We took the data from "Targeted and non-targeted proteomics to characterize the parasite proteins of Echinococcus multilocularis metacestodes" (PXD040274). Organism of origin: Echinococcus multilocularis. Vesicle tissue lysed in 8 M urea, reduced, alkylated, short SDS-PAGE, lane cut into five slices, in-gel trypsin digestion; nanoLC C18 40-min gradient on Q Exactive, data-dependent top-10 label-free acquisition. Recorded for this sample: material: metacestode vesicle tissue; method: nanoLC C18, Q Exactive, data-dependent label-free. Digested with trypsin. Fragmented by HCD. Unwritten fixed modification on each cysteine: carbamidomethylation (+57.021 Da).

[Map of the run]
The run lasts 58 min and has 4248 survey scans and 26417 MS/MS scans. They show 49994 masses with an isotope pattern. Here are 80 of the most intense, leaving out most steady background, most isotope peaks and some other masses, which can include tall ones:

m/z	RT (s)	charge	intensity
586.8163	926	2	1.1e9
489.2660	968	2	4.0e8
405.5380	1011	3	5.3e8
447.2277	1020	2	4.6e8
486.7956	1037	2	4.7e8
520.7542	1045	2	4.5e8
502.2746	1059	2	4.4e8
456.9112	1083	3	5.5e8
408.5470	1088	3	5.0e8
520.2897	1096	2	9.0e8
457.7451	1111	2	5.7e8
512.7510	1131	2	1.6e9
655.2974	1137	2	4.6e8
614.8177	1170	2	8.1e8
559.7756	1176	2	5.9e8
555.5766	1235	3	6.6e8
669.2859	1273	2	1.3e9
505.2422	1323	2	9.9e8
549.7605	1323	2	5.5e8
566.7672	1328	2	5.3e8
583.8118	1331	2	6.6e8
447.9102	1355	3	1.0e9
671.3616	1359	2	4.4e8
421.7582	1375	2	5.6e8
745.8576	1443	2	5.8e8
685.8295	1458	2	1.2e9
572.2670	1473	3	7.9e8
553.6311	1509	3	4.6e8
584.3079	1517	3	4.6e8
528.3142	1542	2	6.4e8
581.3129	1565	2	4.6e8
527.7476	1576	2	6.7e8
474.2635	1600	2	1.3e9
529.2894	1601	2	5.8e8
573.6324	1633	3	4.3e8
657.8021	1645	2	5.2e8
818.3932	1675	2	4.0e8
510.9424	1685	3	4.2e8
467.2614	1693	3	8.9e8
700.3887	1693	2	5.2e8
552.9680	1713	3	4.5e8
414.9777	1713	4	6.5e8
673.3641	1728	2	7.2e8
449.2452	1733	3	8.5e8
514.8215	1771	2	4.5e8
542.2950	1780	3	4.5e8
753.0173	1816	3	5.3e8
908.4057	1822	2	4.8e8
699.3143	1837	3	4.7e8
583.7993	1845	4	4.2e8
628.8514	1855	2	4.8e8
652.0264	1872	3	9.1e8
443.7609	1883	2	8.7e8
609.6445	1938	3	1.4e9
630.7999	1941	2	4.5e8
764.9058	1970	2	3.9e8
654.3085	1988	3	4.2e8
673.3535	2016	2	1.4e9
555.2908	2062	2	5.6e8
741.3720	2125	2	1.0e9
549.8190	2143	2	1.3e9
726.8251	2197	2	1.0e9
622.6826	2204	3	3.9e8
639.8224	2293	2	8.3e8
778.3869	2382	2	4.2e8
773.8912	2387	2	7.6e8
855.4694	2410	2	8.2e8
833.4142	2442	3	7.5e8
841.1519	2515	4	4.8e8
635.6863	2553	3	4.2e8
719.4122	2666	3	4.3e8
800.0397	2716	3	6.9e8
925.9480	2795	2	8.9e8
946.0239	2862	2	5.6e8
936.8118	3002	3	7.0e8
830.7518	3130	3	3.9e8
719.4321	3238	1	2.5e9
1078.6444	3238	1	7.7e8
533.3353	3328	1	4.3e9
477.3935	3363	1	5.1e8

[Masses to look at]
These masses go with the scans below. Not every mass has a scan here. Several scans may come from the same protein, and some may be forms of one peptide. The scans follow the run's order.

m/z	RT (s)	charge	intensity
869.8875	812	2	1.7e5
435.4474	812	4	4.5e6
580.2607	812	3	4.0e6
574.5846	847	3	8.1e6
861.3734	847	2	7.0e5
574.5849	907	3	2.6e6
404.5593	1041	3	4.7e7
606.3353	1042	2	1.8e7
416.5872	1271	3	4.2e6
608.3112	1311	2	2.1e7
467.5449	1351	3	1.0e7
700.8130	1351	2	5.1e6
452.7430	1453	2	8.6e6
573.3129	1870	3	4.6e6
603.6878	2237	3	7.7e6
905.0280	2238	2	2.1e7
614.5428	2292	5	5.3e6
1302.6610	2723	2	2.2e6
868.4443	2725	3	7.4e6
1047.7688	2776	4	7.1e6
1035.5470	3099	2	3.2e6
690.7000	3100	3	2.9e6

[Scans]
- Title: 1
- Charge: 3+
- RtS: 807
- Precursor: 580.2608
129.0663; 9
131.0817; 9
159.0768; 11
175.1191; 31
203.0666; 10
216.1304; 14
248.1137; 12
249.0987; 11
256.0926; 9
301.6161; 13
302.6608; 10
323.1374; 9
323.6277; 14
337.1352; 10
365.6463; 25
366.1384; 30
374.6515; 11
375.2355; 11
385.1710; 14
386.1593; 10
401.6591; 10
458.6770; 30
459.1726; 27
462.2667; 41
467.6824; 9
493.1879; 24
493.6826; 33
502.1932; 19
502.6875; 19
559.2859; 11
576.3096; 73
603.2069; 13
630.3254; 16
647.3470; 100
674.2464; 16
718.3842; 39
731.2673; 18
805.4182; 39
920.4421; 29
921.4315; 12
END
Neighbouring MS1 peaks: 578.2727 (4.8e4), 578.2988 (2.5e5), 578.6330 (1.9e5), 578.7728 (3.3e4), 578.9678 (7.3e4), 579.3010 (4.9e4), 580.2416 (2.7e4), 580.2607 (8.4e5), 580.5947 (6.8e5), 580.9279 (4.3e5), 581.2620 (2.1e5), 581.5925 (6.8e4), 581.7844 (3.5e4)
Top hit: QHHCGAGADSAANSSLR
Assignment confidence: near certain
Peak assignments:
* 129.07 = GA internal
* 131.08 = SA-CO internal
* 159.08 = SA internal
* 175.12 = y1
* 203.07 = DS internal
* 248.11 = b2-H2O
* 249.10 = b2-NH3
* 301.62 = b5-H2O++
* 337.14 = b6-H2O++
* 365.65 = b7-H2O++
* 366.14 = b7-NH3++
* 374.65 = b7++
* 375.24 = y3
* 385.17 = b3-H2O
* 386.16 = b3-NH3
* 401.66 = b8-NH3++
* 458.68 = b9-H2O++
* 459.17 = b9-NH3++
* 462.27 = y4
* 467.68 = b9++
* 502.19 = b10-H2O++
* 502.69 = b10-NH3++
* 559.29 = y5-NH3
* 576.31 = y5
* 603.21 = b5-NH3
* 630.33 = y6-NH3
* 647.35 = y6
* 674.25 = b6-NH3
* 718.38 = y7
* 731.27 = b7-NH3
* 805.42 = y8
* 920.44 = y9

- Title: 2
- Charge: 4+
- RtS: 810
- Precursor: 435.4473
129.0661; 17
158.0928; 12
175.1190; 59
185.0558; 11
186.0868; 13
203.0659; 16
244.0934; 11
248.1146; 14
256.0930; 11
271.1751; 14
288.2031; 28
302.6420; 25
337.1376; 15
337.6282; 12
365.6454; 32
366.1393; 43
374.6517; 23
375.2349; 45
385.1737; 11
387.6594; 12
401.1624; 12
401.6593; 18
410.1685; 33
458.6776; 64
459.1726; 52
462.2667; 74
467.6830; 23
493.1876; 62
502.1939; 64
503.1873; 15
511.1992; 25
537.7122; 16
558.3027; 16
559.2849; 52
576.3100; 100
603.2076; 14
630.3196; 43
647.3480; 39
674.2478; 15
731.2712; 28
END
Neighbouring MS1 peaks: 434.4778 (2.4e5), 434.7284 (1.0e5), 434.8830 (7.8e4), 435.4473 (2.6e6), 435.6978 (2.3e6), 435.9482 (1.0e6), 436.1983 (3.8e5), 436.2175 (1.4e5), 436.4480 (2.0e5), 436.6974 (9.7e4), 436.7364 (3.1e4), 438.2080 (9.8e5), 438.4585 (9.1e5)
The same neutral mass as scan 1, at another charge and at about the same time. The peaks in common include that scan's b7++, b9++, y1, y3, y4, y5 and y6.
Top hit: QHHCGAGADSAANSSLR
Assignment confidence: near certain
Peak assignments:
* 129.07 = GA internal
* 158.09 = y1-NH3
* 175.12 = y1
* 185.06 = DS-H2O internal
* 186.09 = AN internal
* 203.07 = DS internal
* 244.09 = GAD internal
* 248.11 = b2-H2O
* 271.18 = y2-NH3
* 288.20 = y2
* 337.14 = b6-H2O++
* 337.63 = b6-NH3++
* 365.65 = b7-H2O++
* 366.14 = b7-NH3++
* 374.65 = b7++
* 375.23 = y3
* 385.17 = b3-H2O
* 401.16 = b8-H2O++
* 401.66 = b8-NH3++
* 410.17 = b8++
* 458.68 = b9-H2O++
* 459.17 = b9-NH3++
* 462.27 = y4
* 467.68 = b9++
* 502.19 = b10-H2O++
* 511.20 = b10++
* 537.71 = b11-H2O++
* 558.30 = y5-H2O
* 559.28 = y5-NH3
* 576.31 = y5
* 603.21 = b5-NH3
* 630.32 = y6-NH3
* 647.35 = y6
* 674.25 = b6-NH3
* 731.27 = b7-NH3

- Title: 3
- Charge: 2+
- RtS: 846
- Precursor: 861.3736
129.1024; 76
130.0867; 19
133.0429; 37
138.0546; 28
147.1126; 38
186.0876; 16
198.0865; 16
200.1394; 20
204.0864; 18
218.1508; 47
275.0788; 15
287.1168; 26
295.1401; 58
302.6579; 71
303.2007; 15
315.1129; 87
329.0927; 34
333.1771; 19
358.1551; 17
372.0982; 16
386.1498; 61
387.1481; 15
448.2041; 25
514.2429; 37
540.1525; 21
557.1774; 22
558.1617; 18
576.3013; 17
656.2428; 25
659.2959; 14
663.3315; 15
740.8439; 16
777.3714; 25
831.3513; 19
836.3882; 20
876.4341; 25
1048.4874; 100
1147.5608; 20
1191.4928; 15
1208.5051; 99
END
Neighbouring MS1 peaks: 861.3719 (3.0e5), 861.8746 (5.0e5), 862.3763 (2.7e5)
Top hit: PGCAKPCDTCNGTGVK
Assignment confidence: very likely
Peak assignments:
* 129.10 = y1-H2O
* 130.09 = y1-NH3
* 133.04 = imm. C(cam)
* 147.11 = y1
* 287.12 = a3
* 303.20 = y3
* 315.11 = b3
* 358.16 = a4
* 386.15 = b4
* 514.24 = b5
* 836.39 = y8
* 1191.49 = y11-NH3
* 1208.51 = y11

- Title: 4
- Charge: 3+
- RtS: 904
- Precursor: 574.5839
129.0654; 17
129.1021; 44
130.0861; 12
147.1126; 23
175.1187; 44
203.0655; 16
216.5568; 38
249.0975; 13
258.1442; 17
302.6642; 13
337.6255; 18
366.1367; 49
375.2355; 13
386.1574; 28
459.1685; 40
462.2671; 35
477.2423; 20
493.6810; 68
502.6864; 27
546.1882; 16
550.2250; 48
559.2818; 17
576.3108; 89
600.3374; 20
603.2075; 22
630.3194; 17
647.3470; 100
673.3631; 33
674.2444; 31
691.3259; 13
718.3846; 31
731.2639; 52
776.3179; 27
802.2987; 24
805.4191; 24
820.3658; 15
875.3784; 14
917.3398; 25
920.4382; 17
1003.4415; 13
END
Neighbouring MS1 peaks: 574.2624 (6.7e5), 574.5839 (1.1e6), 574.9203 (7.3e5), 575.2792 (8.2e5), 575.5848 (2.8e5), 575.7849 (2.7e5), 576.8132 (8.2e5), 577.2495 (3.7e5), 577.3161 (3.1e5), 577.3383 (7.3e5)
Against scan 2, the neutral mass is about 17.03 Da lighter. The peaks in common include scan 2's y1, y3, y4, y5 and y6. Moved by the same mass, divided by the ion's charge: scan 2's b7++ to 366.14, b9++ to 459.17, b10++ to 502.69.
Top hit: (pyro)-QHHCGAGADSAANSSLR
Assignment confidence: near certain
Peak assignments:
* 129.07 = GA internal
* 175.12 = y1
* 203.07 = DS internal
* 249.10 = b2
* 337.63 = b6++
* 366.14 = b7++
* 375.24 = y3
* 386.16 = b3
* 459.17 = b9++
* 462.27 = y4
* 493.68 = b10-H2O++
* 502.69 = b10++
* 546.19 = b4
* 559.28 = y5-NH3
* 576.31 = y5
* 603.21 = b5
* 630.32 = y6-NH3
* 647.35 = y6
* 674.24 = b6
* 718.38 = y7
* 731.26 = b7
* 802.30 = b8
* 805.42 = y8
* 917.34 = b9
* 920.44 = y9
Probably mixed in: RYDDPEVQK/2 at m/z 575.28, with y1 147.11, b4 550.23, y5 600.34, b6 776.32, b8 1003.44

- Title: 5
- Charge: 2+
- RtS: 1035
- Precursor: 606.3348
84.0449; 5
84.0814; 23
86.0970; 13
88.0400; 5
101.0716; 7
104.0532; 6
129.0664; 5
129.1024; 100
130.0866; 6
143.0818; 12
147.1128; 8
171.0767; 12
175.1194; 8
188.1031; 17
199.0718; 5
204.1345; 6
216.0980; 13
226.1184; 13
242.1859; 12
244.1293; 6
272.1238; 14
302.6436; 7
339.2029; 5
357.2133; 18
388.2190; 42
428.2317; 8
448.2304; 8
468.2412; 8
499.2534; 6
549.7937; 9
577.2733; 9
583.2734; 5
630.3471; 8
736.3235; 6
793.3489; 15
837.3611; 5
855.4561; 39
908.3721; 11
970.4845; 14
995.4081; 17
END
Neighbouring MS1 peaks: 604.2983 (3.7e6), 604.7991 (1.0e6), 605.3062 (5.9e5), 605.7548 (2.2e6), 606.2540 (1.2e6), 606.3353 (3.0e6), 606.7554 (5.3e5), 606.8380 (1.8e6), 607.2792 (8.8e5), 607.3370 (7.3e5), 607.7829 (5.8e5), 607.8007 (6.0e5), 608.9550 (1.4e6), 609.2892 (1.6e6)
Top hit: IKDPQLEPSGK
Assignment confidence: near certain
Peak assignments:
* 84.04 = imm. E-H2O
* 84.08 = imm. K-NH3
* 86.10 = imm. L/I
* 88.04 = imm. D
* 101.07 = imm. Q
* 129.10 = y1-H2O
* 130.09 = y1-NH3
* 147.11 = y1
* 204.13 = y2
* 242.19 = b2
* 339.20 = b3-H2O
* 357.21 = b3
* 388.22 = y4
* 428.23 = y8++
* 499.25 = y5-H2O
* 549.79 = y10++
* 630.35 = y6
* 855.46 = y8
* 970.48 = y9
Probably mixed in: NTSDSEEWSR/2 at m/z 605.75, with y1 175.12, b2 216.10, y3 448.23, y4 577.27, y6 793.35, y7 908.37, y8 995.41

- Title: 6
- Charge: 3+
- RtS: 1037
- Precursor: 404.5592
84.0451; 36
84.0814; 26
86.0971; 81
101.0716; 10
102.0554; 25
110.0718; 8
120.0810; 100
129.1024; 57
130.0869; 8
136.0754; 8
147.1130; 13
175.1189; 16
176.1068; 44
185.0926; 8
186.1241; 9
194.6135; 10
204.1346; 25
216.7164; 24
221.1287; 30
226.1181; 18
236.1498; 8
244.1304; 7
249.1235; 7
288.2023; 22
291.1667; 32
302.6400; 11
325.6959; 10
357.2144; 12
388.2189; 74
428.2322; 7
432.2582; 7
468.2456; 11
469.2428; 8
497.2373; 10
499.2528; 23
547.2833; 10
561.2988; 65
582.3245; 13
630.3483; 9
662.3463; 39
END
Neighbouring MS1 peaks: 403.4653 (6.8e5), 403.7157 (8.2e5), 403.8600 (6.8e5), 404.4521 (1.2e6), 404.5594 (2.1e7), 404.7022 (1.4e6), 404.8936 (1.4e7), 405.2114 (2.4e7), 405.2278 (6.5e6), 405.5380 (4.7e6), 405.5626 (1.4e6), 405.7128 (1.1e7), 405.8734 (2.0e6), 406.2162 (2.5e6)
Same neutral mass as scan 5, in a different charge state and at about the same time. Recurring here: that scan's b3, y1, y2, y4, y6 and y8++.
Top hit: IKDPQLEPSGK
Assignment confidence: near certain
Peak assignments:
* 84.05 = imm. E-H2O
* 84.08 = imm. K-NH3
* 86.10 = imm. L/I
* 101.07 = imm. Q
* 102.06 = imm. E
* 129.10 = y1-H2O
* 130.09 = y1-NH3
* 147.11 = y1
* 186.12 = y2-H2O
* 194.61 = y4++
* 204.13 = y2
* 291.17 = y3
* 357.21 = b3
* 388.22 = y4
* 428.23 = y8++
* 468.25 = PQLE internal
* 469.24 = KDPQ internal
* 499.25 = y5-H2O
* 582.32 = b5
* 630.35 = y6

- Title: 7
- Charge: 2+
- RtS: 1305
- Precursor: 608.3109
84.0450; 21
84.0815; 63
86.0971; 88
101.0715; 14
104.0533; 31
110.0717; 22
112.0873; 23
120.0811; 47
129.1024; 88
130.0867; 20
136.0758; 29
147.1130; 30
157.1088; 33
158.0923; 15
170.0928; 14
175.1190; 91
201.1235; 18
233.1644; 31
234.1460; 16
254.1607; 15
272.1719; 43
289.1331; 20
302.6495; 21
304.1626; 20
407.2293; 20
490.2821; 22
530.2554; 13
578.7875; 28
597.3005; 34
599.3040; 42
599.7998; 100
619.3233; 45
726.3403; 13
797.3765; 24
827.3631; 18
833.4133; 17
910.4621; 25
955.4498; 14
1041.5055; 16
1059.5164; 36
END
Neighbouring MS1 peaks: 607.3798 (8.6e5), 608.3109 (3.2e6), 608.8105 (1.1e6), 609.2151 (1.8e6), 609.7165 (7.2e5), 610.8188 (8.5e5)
Top hit: RPEVDEALMR
Assignment confidence: near certain
Peak assignments:
* 84.05 = imm. E-H2O
* 86.10 = imm. L/I
* 104.05 = imm. M
* 112.09 = imm. R-NH3
* 157.11 = y1-H2O
* 158.09 = y1-NH3
* 175.12 = y1
* 254.16 = b2
* 289.13 = y2-NH3
* 490.28 = y4
* 530.26 = y9++
* 597.30 = b5
* 599.30 = parent-H2O++
* 599.80 = parent-NH3++
* 619.32 = y5
* 726.34 = b6
* 797.38 = b7
* 833.41 = y7
* 910.46 = b8
* 1041.51 = b9
* 1059.52 = y9

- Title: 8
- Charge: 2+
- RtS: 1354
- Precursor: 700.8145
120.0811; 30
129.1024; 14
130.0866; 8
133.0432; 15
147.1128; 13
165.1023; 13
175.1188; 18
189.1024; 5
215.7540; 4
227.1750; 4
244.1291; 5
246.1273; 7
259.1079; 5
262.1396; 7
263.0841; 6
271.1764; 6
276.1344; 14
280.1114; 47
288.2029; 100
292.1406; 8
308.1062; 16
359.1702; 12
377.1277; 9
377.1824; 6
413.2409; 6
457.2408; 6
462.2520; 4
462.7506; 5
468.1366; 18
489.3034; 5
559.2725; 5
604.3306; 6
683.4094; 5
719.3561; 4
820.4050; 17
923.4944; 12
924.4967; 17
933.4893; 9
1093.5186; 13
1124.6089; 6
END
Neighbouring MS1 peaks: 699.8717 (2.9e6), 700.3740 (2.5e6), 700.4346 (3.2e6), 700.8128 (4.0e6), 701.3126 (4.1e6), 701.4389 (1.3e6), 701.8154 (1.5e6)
Top hit: CFCITDDKVDK
Assignment confidence: near certain
Peak assignments:
* 120.08 = imm. F
* 129.10 = y1-H2O
* 130.09 = y1-NH3
* 133.04 = a1
* 147.11 = y1
* 244.13 = y2-H2O
* 262.14 = y2
* 280.11 = a2
* 308.11 = b2
* 468.14 = b3
* 489.30 = y4
* 604.33 = y5
* 719.36 = y6
* 820.41 = y7
* 933.49 = y8
* 1093.52 = y9

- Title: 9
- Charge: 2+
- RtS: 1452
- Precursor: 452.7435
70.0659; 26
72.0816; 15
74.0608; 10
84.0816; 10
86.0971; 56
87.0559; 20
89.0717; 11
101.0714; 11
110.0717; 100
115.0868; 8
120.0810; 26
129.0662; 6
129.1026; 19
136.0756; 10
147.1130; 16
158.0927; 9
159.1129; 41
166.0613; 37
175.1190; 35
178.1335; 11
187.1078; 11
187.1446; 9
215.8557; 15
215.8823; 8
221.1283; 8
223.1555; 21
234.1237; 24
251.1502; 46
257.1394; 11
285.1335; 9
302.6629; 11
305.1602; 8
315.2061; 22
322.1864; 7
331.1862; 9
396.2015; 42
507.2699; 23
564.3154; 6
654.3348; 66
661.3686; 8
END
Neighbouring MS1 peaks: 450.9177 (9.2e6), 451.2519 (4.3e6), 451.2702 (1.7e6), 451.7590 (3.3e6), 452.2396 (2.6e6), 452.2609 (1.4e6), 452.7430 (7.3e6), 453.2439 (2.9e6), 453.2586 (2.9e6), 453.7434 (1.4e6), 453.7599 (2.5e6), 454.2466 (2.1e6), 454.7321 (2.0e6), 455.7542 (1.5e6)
Top hit: LHFNAFR
Assignment confidence: near certain
Peak assignments:
* 86.10 = imm. L/I
* 87.06 = imm. N
* 110.07 = imm. H
* 120.08 = imm. F
* 158.09 = y1-NH3
* 175.12 = y1
* 223.16 = a2
* 251.15 = b2
* 257.14 = HF-CO internal
* 285.13 = HF internal
* 305.16 = y2-NH3
* 322.19 = y2
* 396.20 = y6++
* 507.27 = y4
* 654.33 = y5

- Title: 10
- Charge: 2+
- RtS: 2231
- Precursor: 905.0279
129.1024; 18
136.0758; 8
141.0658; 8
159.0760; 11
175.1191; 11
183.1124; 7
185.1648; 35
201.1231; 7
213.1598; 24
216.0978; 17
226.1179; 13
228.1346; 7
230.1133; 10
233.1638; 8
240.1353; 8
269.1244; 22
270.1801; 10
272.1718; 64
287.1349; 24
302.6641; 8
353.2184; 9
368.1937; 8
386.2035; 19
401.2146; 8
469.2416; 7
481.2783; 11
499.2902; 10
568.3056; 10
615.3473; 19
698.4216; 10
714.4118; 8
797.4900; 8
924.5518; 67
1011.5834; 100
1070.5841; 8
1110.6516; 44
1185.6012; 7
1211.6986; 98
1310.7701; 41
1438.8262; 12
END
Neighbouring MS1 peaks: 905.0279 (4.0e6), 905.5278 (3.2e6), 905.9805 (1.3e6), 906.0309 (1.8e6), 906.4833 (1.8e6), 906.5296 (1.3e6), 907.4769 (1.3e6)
Top hit: LVGTQVTVSPIVTIEPR
Assignment confidence: near certain
Peak assignments:
* 141.07 = GT-H2O internal
* 159.08 = GT internal
* 175.12 = y1
* 183.11 = VT-H2O internal
* 185.16 = a2
* 201.12 = VT internal
* 213.16 = b2
* 228.13 = QV internal
* 230.11 = TQ internal
* 269.12 = GTQ-H2O internal
* 270.18 = b3
* 272.17 = y2
* 287.13 = GTQ internal
* 353.22 = b4-H2O
* 386.20 = VGTQ internal
* 401.21 = y3
* 481.28 = b5-H2O
* 499.29 = b5
* 615.35 = y5
* 714.41 = y6
* 924.55 = y8
* 1011.58 = y9
* 1110.65 = y10
* 1211.70 = y11
* 1310.77 = y12
* 1438.83 = y13

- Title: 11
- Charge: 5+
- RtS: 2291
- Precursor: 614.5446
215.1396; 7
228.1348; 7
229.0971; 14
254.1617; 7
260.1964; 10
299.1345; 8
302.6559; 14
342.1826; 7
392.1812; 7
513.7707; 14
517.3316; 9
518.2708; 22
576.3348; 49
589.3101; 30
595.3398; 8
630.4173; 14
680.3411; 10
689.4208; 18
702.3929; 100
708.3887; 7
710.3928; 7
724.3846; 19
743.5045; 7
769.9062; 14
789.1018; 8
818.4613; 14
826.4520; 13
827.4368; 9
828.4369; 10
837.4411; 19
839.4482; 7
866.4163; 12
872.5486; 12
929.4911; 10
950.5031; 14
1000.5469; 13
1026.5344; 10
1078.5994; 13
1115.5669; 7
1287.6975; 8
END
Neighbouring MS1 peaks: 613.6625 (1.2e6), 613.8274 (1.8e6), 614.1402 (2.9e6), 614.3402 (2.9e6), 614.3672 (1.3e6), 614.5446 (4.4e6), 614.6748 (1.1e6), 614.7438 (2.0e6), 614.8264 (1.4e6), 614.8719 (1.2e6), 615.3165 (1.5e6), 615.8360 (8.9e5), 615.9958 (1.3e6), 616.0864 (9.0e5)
Top hit: LAFVRDPRPGSVNEIKPMLQELGGTTIK with an M+2 precursor
Assignment confidence: very likely
Peak assignments:
* 215.14 = TI internal
* 228.13 = LGG internal
* 254.16 = PR internal
* 260.20 = y2
* 342.18 = PML internal
* 518.27 = FVRD internal
* 576.33 = y6
* 689.42 = y7
* 702.39 = b6
* 769.91 = b14++
* 789.10 = y22+++
* 818.46 = y8
* 826.45 = b15++
* 827.44 = y23+++
* 929.49 = y9-NH3
* 1287.70 = y12

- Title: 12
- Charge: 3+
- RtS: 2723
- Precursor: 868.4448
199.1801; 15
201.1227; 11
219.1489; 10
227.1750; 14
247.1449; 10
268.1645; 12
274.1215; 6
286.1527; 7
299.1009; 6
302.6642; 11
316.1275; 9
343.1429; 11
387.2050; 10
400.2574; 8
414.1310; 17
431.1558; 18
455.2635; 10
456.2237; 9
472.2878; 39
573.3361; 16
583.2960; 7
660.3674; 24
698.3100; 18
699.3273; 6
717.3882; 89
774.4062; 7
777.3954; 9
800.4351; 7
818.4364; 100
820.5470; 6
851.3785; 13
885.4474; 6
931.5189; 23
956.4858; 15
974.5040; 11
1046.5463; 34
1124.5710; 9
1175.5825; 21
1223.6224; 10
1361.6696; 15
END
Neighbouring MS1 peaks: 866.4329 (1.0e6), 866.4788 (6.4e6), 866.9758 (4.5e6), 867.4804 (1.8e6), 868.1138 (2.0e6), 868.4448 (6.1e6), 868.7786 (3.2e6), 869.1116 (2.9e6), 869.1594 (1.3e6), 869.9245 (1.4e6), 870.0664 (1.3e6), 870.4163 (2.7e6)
Top hit: LLCSITGGTAPAVWEDITGSTPLSR with an M+1 precursor
Assignment confidence: near certain
Peak assignments:
* 199.18 = a2
* 201.12 = SI internal
* 227.18 = b2
* 268.16 = PAV internal
* 274.12 = LC internal
* 286.15 = VW internal
* 316.13 = WE internal
* 387.21 = b3
* 431.16 = WED internal
* 455.26 = y4-NH3
* 456.22 = b4-H2O
* 472.29 = y4
* 573.34 = y5
* 660.37 = y6
* 698.31 = PAVWED internal
* 717.39 = y7
* 818.44 = y8
* 885.45 = b9-H2O
* 931.52 = y9
* 956.49 = b10-H2O
* 974.50 = b10
* 1046.55 = y10
* 1124.57 = b12-H2O
* 1175.58 = y11
* 1361.67 = y12

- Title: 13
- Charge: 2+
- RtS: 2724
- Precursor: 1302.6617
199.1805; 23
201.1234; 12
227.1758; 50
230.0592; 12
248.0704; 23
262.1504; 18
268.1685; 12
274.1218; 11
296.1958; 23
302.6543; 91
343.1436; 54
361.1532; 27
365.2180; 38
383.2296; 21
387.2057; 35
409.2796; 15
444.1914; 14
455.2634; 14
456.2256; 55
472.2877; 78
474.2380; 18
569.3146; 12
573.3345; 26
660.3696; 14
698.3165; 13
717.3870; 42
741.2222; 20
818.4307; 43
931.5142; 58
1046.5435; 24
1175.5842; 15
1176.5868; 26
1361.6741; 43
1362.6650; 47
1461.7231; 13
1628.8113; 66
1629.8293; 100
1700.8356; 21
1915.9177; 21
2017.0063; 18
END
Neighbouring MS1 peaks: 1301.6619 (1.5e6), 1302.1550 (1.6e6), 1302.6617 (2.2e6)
Top hit: LLCSITGGTAPAVWEDITGSTPLSR with an M+2 precursor
Assignment confidence: near certain
Peak assignments:
* 199.18 = a2
* 201.12 = SI internal
* 227.18 = b2
* 230.06 = CS-H2O internal
* 248.07 = CS internal
* 262.15 = y2
* 274.12 = LC internal
* 343.14 = LCS-H2O internal
* 361.15 = LCS internal
* 387.21 = b3
* 455.26 = y4-NH3
* 456.23 = b4-H2O
* 472.29 = y4
* 474.24 = b4
* 569.31 = b5-H2O
* 573.33 = y5
* 660.37 = y6
* 698.32 = PAVWED internal
* 717.39 = y7
* 818.43 = y8
* 931.51 = y9
* 1046.54 = y10
* 1175.58 = y11
* 1176.59 = y11 isotope
* 1361.67 = y12
* 1628.81 = y15

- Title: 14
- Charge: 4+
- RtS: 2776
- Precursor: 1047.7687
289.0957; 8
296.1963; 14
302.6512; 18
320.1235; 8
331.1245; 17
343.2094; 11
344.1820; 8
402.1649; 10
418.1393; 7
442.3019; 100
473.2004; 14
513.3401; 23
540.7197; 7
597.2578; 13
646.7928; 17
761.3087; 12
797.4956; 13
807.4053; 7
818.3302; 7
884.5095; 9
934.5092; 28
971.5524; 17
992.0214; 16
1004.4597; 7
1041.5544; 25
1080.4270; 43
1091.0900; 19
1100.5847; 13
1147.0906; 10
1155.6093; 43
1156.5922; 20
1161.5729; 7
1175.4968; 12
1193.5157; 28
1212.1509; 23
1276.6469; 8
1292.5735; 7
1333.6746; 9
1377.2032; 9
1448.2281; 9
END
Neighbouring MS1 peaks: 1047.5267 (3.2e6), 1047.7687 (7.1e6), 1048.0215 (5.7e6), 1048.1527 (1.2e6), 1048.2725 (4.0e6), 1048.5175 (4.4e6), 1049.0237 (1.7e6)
Top hit: TLECQEGFDLVAASNEIEVVDNRPTWLESSGNLAPVVK with an M+1 precursor
Assignment confidence: very likely
Peak assignments:
* 289.10 = CQ internal
* 296.20 = PVV internal
* 320.12 = GFD internal
* 331.12 = SNE internal
* 344.18 = b3
* 402.16 = ASNE internal
* 418.14 = ECQ internal
* 442.30 = y4
* 513.34 = y5
* 761.31 = b6
* 797.50 = y8
* 818.33 = b7
* 884.51 = y9
* 934.51 = y17++
* 971.55 = y10
* 992.02 = y18++
* 1041.55 = y19++
* 1080.43 = b9
* 1091.09 = y20++
* 1100.58 = y11
* 1147.09 = y21-NH3++
* 1155.61 = y21++
* 1175.50 = b10-H2O
* 1193.52 = b10
* 1212.15 = y22++
* 1276.65 = y23++
* 1292.57 = b11
* 1333.67 = y24++
* 1377.20 = y25++
* 1448.23 = y27++

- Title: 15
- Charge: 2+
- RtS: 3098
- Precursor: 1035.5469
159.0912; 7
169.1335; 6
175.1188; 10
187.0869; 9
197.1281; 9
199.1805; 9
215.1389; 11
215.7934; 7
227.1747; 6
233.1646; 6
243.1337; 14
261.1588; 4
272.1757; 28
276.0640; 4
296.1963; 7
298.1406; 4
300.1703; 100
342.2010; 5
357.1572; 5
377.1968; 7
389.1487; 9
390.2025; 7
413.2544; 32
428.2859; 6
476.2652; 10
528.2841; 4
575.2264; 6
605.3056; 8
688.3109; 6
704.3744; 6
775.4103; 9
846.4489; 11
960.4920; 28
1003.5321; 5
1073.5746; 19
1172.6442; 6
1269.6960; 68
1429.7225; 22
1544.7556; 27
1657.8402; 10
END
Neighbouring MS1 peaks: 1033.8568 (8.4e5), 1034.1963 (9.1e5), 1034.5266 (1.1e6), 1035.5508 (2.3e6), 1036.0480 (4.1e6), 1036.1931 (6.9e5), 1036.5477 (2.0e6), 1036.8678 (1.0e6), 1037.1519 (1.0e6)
Top hit: LWLIDCPVINAAVEVAMR
Assignment confidence: near certain
Peak assignments:
* 159.09 = imm. W
* 169.13 = PV-CO internal
* 175.12 = y1
* 197.13 = PV internal
* 199.18 = LI-CO internal
* 227.17 = LI internal
* 272.18 = a2
* 276.06 = DC internal
* 300.17 = b2
* 342.20 = LID internal
* 357.16 = CPV internal
* 377.20 = y3
* 389.15 = IDC internal
* 413.25 = b3
* 476.27 = y4
* 528.28 = y10-H2O++
* 605.31 = y5
* 704.37 = y6
* 775.41 = y7
* 846.45 = y8
* 960.49 = y9
* 1073.57 = y10
* 1172.64 = y11
* 1269.70 = y12
* 1429.72 = y13
* 1544.76 = y14
* 1657.84 = y15

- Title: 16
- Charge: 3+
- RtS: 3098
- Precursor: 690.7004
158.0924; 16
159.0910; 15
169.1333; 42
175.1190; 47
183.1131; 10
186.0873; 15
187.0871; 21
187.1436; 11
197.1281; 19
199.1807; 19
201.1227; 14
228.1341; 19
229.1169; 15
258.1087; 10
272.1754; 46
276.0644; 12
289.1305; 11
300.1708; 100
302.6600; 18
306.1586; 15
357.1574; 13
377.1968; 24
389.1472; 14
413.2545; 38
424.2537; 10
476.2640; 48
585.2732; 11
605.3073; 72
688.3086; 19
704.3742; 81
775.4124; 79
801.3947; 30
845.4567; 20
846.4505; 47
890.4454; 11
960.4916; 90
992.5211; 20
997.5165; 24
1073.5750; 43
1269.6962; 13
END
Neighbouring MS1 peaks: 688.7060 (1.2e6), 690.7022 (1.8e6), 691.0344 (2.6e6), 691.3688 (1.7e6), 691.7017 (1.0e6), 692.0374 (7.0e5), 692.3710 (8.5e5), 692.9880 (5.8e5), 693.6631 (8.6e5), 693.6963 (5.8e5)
The same neutral mass as scan 15, at another charge and at about the same time. The peaks in common include that scan's y4, y5, y6, y7, y8, y9, y10 and y12.
Top hit: LWLIDCPVINAAVEVAMR
Assignment confidence: near certain
Peak assignments:
* 158.09 = y1-NH3
* 159.09 = imm. W
* 169.13 = PV-CO internal
* 175.12 = y1
* 186.09 = NA internal
* 197.13 = PV internal
* 201.12 = ID-CO internal
* 228.13 = IN internal
* 229.12 = ID internal
* 272.18 = a2
* 276.06 = DC internal
* 289.13 = y2-NH3
* 300.17 = b2
* 306.16 = y2
* 357.16 = CPV internal
* 377.20 = y3
* 389.15 = IDC internal
* 413.25 = b3
* 424.25 = PVIN internal
* 476.26 = y4
* 605.31 = y5
* 704.37 = y6
* 775.41 = y7
* 801.39 = b6
* 846.45 = y8
* 960.49 = y9
* 997.52 = b8
* 1073.58 = y10
* 1269.70 = y12

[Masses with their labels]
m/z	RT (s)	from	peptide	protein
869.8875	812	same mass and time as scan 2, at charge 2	QHHCGAGADSAANSSLR	Ankyrin: unc (A0A068YJ55)
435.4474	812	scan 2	QHHCGAGADSAANSSLR	Ankyrin: unc (A0A068YJ55)
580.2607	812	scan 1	QHHCGAGADSAANSSLR	Ankyrin: unc (A0A068YJ55)
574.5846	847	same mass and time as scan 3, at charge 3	PGCAKPCDTCNGTGVK	-
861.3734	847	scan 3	PGCAKPCDTCNGTGVK	-
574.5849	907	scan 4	(pyro)-QHHCGAGADSAANSSLR	Ankyrin: unc (A0A068YJ55)
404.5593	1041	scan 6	IKDPQLEPSGK	Ankyrin: unc (A0A068YJ55)
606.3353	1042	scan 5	IKDPQLEPSGK	Ankyrin: unc (A0A068YJ55)
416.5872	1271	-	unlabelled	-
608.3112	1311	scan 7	RPEVDEALMR	Ankyrin: unc (A0A068YJ55)
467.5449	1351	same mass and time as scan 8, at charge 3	CFCITDDKVDK	Ankyrin: unc (A0A068YJ55)
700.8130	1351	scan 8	CFCITDDKVDK	Ankyrin: unc (A0A068YJ55)
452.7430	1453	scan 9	LHFNAFR	Ankyrin: unc (A0A068YJ55)
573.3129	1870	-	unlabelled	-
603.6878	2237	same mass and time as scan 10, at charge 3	LVGTQVTVSPIVTIEPR	Ankyrin: unc (A0A068YJ55)
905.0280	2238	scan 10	LVGTQVTVSPIVTIEPR	Ankyrin: unc (A0A068YJ55)
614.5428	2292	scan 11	LAFVRDPRPGSVNEIKPMLQELGGTTIK with an M+2 precursor	Ankyrin: unc (A0A068YJ55)
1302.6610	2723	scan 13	LLCSITGGTAPAVWEDITGSTPLSR with an M+2 precursor	Ankyrin: unc (A0A068YJ55)
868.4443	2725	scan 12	LLCSITGGTAPAVWEDITGSTPLSR with an M+1 precursor	Ankyrin: unc (A0A068YJ55)
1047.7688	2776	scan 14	TLECQEGFDLVAASNEIEVVDNRPTWLESSGNLAPVVK with an M+1 precursor	Ankyrin: unc (A0A068YJ55)
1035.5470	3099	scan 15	LWLIDCPVINAAVEVAMR	Ankyrin: unc (A0A068YJ55)
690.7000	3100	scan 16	LWLIDCPVINAAVEVAMR	Ankyrin: unc (A0A068YJ55)

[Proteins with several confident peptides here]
- Scans 1, 2, 4, 5, 6, 7, 8, 9, 10, 11, 12, 13, 14, 15 and 16: 10 peptides of Ankyrin: unc (EmuJ_001107000, A0A068YJ55). These scans cover residues 1229-1245, 1268-1309, 1324-1341, 1361-1419, 1426-1432 and 1442-1480 of its 1934 residues.